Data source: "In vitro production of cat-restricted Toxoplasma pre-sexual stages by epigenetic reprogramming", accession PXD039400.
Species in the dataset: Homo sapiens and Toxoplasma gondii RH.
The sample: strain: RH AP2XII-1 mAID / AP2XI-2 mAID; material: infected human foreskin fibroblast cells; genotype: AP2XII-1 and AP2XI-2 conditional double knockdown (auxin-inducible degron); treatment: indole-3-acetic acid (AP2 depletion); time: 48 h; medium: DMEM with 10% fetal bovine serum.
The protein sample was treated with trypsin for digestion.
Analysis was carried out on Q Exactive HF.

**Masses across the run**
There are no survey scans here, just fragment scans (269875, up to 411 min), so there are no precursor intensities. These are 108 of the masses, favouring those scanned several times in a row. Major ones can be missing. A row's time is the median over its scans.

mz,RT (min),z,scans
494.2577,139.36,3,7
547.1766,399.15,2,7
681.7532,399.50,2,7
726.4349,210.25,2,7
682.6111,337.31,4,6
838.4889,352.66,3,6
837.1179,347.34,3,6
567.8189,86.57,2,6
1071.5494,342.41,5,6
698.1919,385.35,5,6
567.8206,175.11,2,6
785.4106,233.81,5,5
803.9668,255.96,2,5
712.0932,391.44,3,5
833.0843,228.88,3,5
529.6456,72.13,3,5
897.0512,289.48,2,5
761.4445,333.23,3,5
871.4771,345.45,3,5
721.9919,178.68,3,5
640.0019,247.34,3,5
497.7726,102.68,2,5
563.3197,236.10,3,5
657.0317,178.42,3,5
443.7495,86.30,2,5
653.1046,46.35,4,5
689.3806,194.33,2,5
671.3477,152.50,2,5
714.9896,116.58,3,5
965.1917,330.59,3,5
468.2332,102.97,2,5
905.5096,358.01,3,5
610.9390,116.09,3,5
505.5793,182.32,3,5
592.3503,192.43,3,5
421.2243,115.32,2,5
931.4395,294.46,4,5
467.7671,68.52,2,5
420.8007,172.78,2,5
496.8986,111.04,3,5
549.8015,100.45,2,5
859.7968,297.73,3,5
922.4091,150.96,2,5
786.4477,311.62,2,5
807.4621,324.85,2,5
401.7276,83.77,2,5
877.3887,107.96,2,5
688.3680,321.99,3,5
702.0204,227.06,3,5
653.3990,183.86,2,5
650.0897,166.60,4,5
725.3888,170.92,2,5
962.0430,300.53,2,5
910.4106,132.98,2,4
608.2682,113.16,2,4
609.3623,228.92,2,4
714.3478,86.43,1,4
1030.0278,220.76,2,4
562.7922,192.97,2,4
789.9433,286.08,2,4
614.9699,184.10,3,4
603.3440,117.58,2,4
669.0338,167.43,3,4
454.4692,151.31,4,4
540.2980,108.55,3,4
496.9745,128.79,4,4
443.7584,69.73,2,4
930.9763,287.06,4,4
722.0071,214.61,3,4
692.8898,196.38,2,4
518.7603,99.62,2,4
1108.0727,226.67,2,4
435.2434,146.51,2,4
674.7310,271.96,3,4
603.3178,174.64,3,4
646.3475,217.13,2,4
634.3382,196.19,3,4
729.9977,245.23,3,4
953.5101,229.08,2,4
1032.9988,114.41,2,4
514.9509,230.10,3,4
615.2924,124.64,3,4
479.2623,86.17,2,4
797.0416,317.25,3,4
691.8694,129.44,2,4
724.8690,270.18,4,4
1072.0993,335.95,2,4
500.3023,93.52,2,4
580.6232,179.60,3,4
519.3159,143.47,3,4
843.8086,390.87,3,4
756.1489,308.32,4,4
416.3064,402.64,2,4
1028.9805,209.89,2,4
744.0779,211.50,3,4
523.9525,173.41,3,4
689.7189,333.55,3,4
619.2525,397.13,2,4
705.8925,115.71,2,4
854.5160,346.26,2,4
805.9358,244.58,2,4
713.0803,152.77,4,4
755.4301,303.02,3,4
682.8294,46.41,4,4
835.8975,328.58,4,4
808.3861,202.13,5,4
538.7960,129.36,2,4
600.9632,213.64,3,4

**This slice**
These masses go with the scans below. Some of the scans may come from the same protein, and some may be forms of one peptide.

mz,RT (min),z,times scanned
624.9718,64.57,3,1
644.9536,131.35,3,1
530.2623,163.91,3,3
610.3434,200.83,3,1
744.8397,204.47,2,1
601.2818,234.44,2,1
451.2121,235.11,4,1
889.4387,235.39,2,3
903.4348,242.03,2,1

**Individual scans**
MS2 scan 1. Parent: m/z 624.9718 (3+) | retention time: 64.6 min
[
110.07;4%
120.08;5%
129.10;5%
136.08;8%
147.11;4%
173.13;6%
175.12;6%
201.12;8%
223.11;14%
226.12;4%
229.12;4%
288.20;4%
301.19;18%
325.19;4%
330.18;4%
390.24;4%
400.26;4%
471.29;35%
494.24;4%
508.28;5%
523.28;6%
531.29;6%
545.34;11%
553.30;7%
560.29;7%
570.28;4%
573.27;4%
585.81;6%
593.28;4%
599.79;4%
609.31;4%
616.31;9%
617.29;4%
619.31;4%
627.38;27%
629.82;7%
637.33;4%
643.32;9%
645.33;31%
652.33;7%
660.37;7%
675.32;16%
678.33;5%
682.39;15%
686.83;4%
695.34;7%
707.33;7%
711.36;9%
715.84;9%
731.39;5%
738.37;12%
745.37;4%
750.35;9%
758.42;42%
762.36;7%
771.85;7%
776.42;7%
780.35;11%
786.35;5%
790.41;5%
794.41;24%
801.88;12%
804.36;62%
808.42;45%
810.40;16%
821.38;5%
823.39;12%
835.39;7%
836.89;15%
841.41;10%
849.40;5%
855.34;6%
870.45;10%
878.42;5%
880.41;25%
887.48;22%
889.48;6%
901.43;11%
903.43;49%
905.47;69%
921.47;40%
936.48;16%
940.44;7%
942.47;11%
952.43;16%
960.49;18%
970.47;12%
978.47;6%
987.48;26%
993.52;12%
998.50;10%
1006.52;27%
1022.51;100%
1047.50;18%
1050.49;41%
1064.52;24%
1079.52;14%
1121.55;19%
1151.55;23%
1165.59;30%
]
Identified fragments:
147.11  y1
390.24  y4
553.30  y5
711.36  y7
808.42  y8
905.47  y9
1006.52  y10
1121.55  y11
715.84  y14^2
780.35  y15^2
836.89  y16^2
880.41  y17^2
201.12  b2
129.10  y1-H2O
790.41  y8-H2O
887.48  y9-H2O
678.33  y13-H2O^2
707.33  y14-NH3^2
771.85  y15-NH3^2
173.13  a2
619.31  prec-NH3^3
573.27  PPSAYG internal
110.07  Imm-H
136.08  Imm-Y
Interpretation: LSLEGDHS[+27.9949]TPPSAYGSVK
P(correct): 0.85
Runners-up: LSLEGDHST[+27.9949]PPSAYGSVK, probability 0.05
These differ only in where the modification sits.

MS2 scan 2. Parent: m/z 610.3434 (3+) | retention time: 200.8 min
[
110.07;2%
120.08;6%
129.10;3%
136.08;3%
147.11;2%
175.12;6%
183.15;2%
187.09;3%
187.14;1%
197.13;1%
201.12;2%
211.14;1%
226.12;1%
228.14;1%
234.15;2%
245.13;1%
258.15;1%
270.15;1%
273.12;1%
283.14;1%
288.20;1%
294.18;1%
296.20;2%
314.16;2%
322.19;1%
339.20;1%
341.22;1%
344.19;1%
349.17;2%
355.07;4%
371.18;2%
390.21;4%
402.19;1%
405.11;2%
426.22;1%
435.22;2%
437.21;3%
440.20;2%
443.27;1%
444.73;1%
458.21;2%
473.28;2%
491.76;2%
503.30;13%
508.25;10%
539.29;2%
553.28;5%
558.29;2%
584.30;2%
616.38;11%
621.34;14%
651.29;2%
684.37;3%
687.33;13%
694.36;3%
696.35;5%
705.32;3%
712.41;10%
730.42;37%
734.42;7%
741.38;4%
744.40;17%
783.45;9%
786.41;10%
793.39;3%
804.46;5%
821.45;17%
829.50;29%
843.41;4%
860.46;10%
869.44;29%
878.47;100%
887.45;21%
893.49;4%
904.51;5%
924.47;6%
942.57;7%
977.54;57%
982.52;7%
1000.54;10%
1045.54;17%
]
Identified fragments:
175.12  y1
390.21  y3
503.30  y4
616.38  y5
730.42  y6
829.50  y7
942.57  y8
344.19  b3
558.29  b5
687.33  b6
786.41  b7
887.45  b8
1000.54  b9
712.41  y6-H2O
734.42  y13-H2O^2
270.15  b2-NH3
869.44  b8-H2O
435.22  b8-H2O^2
982.52  b9-H2O
491.76  b9-H2O^2
341.22  NIL internal
Interpretation: TK[+57.0215]GVDEVTIVNILTNR
P(correct): 0.70
Runners-up: other, probability 0.30

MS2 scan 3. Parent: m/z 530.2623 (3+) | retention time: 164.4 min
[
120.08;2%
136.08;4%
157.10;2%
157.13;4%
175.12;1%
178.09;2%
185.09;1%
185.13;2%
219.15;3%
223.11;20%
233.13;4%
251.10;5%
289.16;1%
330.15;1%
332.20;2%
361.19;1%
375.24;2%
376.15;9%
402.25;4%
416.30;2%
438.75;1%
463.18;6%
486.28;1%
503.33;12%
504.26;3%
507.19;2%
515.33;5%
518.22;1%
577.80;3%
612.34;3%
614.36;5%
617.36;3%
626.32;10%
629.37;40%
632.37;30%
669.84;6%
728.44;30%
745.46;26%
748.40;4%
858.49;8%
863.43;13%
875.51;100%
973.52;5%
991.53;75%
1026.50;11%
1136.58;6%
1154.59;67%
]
Identified fragments:
416.30  y3
503.33  y4
632.37  y5
745.46  y6
438.75  y7^2
991.53  y8
1154.59  y9
577.80  y9^2
626.32  y10^2
669.84  y11^2
251.10  b2
614.36  y5-H2O
858.49  y7-H2O
973.52  y8-H2O
1136.58  y9-H2O
223.11  a2
157.10  SP-CO internal
185.09  SP internal
376.15  PYD internal
463.18  SPYD internal
507.19  PYDM internal
136.08  Imm-Y
Interpretation: SYSPYDMLESIRK
P(correct): 0.99

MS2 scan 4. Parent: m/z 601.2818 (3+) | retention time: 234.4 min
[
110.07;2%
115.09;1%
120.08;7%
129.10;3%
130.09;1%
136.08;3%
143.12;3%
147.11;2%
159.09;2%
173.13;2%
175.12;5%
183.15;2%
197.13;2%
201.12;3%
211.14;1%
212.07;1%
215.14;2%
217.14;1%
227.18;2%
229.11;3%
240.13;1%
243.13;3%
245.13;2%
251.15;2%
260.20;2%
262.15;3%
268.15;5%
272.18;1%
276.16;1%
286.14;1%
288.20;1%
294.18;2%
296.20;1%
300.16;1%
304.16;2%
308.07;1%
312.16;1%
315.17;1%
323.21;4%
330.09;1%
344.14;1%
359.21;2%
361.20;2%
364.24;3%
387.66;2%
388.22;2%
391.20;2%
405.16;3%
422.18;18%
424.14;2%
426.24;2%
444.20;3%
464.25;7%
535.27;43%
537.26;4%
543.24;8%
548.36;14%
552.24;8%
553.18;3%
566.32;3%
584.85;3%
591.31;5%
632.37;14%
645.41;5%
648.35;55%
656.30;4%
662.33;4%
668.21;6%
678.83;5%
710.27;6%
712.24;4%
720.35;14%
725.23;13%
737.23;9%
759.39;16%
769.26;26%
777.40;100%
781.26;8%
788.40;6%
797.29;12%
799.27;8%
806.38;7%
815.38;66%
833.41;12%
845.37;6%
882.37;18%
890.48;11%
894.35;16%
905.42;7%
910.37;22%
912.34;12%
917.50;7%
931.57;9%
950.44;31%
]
Identified fragments:
175.12  y1
262.15  y2
422.18  y3
535.27  y4
648.35  y5
777.40  y6
890.48  y7
712.24  b7
799.27  b8
912.34  b9
245.13  y2-NH3
405.16  y3-NH3
759.39  y6-H2O
781.26  b8-H2O
894.35  b9-H2O
143.12  a2
173.13  SL-CO internal
201.12  SL internal
215.14  IE-CO internal
227.18  LI internal
243.13  IE internal
Interpretation: GLGTDEDSLIEIIC[+57.0215]SR plus an aluminium ion in place of three protons (+23.958 Da), site not determined
P(correct): 0.90

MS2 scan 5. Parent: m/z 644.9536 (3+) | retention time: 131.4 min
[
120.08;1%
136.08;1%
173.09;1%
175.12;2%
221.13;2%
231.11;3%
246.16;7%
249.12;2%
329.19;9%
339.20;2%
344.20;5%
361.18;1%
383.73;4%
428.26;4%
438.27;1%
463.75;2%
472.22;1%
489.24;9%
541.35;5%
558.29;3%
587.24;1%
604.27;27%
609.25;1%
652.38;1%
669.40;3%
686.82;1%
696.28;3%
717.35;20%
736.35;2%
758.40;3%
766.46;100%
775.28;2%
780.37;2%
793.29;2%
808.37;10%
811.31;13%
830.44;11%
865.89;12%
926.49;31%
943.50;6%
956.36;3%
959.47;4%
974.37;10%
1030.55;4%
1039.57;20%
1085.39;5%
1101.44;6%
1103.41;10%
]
Identified fragments:
175.12  y1
246.16  y2
361.18  y3
489.24  y4
604.27  y5
717.35  y6
830.44  y7
959.47  y8
696.28  b7
811.31  b8
974.37  b9
1103.41  b10
472.22  y4-NH3
587.24  y5-NH3
793.29  b8-H2O
956.36  b9-H2O
1085.39  b10-H2O
136.08  Imm-Y
Interpretation: AEDGSVIDYELIDQDAR plus an aluminium ion in place of three protons (+23.958 Da), site not determined
P(correct): 0.90

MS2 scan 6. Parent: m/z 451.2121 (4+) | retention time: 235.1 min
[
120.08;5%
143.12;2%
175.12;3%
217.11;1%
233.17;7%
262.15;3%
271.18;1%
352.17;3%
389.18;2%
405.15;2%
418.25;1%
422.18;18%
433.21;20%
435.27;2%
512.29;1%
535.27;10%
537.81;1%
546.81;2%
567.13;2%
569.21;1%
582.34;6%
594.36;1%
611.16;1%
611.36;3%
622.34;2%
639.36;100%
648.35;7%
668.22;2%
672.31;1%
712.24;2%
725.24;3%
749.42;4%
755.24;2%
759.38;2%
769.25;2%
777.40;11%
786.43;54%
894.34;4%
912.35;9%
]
The same neutral mass as scan 4, in a different charge state. The peaks in common include scan 4's b7, b9, y1, y2, y3, y4, y5 and y6.
Identified fragments:
175.12  y1
262.15  y2
422.18  y3
535.27  y4
648.35  y5
777.40  y6
712.24  b7
912.35  b9
405.15  y3-NH3
759.38  y6-H2O
894.34  b9-H2O
143.12  a2
Interpretation: GLGTDEDSLIEIIC[+57.0215]SR, carrying an aluminium ion in place of three protons (+23.958 Da) at an undetermined site
P(correct): 0.90

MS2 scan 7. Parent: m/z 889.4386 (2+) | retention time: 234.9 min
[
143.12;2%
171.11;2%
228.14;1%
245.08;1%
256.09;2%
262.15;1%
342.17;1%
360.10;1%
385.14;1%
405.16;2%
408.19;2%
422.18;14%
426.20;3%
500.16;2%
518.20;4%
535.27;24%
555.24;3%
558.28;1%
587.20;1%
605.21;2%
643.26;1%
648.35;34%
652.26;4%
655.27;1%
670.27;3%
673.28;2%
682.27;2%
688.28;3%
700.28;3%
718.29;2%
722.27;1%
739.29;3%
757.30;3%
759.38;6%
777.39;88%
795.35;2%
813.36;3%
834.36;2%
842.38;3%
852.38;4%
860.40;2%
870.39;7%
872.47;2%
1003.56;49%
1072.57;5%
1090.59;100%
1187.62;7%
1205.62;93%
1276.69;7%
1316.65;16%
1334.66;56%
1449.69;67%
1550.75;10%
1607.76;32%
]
Relative to scan 6, the neutral mass is about 23.96 Da lighter. Recurring here: scan 6's y2, y3, y4, y5 and y6. Shifted by that mass: scan 6's b7 to 688.28.
Identified fragments:
262.15  y2
422.18  y3
535.27  y4
648.35  y5
777.39  y6
1003.56  y8
1090.59  y9
1205.62  y10
1334.66  y11
1449.69  y12
1550.75  y13
1607.76  y14
171.11  b2
228.14  b3
688.28  b7
405.16  y3-NH3
759.38  y6-H2O
872.47  y7-H2O
1187.62  y10-H2O
1316.65  y11-H2O
426.20  b5-H2O
555.24  b6-H2O
670.27  b7-H2O
757.30  b8-H2O
870.39  b9-H2O
143.12  a2
245.08  DE internal
360.10  DED internal
Interpretation: GLGTDEDSLIEIIC[+57.0215]SR
P(correct): 0.99

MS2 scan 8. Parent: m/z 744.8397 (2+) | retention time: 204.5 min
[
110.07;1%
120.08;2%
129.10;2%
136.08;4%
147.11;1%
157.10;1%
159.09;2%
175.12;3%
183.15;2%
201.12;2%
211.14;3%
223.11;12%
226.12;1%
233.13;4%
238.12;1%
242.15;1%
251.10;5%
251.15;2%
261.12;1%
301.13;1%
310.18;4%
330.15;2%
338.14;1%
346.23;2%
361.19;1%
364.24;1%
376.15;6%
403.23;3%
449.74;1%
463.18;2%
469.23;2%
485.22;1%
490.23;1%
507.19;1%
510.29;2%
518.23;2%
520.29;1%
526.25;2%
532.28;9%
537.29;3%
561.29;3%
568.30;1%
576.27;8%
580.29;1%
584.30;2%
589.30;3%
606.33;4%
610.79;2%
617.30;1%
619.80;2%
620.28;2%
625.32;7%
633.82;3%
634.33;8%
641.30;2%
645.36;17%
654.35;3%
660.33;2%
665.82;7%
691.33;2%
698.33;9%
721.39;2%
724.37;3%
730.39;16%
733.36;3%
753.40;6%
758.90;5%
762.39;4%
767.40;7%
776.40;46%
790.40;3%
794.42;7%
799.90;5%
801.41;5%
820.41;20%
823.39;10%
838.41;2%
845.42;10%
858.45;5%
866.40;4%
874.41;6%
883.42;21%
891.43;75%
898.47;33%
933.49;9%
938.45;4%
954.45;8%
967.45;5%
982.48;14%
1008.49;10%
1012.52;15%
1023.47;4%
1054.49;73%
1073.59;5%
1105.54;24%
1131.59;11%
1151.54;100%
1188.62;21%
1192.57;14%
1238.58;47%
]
Against scan 3, the neutral mass is about 100.10 Da lighter. Recurring here: that scan's b2. Shifted by that mass: scan 3's y4 to 403.23 (y3 here), y5 to 532.28 (y4 here), y6 to 645.36 (y5 here), y8 to 891.43 (y7 here), y9 to 1054.49 (y8 here).
Identified fragments:
175.12  y1
403.23  y3
532.28  y4
645.36  y5
776.40  y6
891.43  y7
1054.49  y8
1151.54  y9
576.27  y9^2
1238.58  y10
619.80  y10^2
251.10  b2
338.14  b3
874.41  y7-NH3
610.79  y10-H2O^2
223.11  a2
233.13  PY-CO internal
261.12  PY internal
376.15  PYD internal
463.18  SPYD internal
507.19  PYDM internal
136.08  Imm-Y
Interpretation: SYSPYDMLES[+27.9949]IR
P(correct): 0.85
Runners-up: other, probability 0.15

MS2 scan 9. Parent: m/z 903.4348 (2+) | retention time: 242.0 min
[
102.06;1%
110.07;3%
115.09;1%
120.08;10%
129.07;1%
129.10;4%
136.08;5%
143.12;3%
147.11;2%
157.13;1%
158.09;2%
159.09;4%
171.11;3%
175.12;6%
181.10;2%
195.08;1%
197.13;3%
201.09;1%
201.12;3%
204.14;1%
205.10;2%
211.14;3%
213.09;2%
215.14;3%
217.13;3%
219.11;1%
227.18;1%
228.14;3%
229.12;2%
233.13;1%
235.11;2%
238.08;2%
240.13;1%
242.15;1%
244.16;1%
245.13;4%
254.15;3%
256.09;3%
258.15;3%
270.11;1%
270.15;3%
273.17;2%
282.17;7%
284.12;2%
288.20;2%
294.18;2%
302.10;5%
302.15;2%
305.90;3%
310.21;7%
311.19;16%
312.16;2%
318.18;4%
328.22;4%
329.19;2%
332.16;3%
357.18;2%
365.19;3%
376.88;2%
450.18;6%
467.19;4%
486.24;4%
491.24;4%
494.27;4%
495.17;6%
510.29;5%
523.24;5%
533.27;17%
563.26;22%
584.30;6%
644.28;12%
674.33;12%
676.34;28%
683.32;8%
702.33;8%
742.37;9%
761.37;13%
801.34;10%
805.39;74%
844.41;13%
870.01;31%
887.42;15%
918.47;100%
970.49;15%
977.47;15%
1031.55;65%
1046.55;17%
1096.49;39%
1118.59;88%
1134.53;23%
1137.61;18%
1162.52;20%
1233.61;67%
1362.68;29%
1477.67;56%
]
Against scan 7, this peptide measures about 27.99 Da heavier. The peaks in common include scan 7's b2 and b3. Moved by the same mass: scan 7's y3 to 450.18, y4 to 563.26, y5 to 676.34, y6 to 805.39, y8 to 1031.55.
Identified fragments:
175.12  y1
450.18  y3
563.26  y4
676.34  y5
805.39  y6
918.47  y7
1031.55  y8
1118.59  y9
1233.61  y10
1362.68  y11
1477.67  y12
171.11  b2
228.14  b3
329.19  b4
158.09  y1-NH3
143.12  a2
201.12  SL internal
227.18  LI internal
102.06  Imm-E
Interpretation: GLGTDEDSLIEIIC[+57.0215]S[+27.9949]R
P(correct): 0.90

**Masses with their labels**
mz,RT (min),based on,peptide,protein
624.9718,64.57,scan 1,LSLEGDHS[+27.9949]TPPSAYGSVK (site uncertain),ANXA2 (or a close relative)
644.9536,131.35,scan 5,AEDGSVIDYELIDQDAR with an aluminium ion in place of three protons (+23.958 Da) (unlocalised),ANXA2
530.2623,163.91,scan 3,SYSPYDMLESIRK,ANXA2 (or a close relative)
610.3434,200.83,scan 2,TK[+57.0215]GVDEVTIVNILTNR (uncertain),"ANXA2, if the peptide is right"
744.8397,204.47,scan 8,SYSPYDMLES[+27.9949]IR,ANXA2 (or a close relative)
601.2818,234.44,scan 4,GLGTDEDSLIEIIC[+57.0215]SR with an aluminium ion in place of three protons (+23.958 Da); the site is not settled,ANXA2 (or a close relative)
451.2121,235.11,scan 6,GLGTDEDSLIEIIC[+57.0215]SR with an aluminium ion in place of three protons (+23.958 Da) (unlocalised),ANXA2 (or a close relative)
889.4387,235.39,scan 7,GLGTDEDSLIEIIC[+57.0215]SR,ANXA2 (or a close relative)
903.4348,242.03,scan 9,GLGTDEDSLIEIIC[+57.0215]S[+27.9949]R,ANXA2 (or a close relative)

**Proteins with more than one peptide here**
- Scans 1, 3, 4, 5, 6, 7, 8 and 9: 5 peptides of Annexin A2 (ANXA2, P07355, Homo sapiens). These scans cover residues 11-28, 120-135, 180-196 and 234-246 of its 339 residues. 4 of the peptides could also come from a close relative. Scan 2 may belong here too.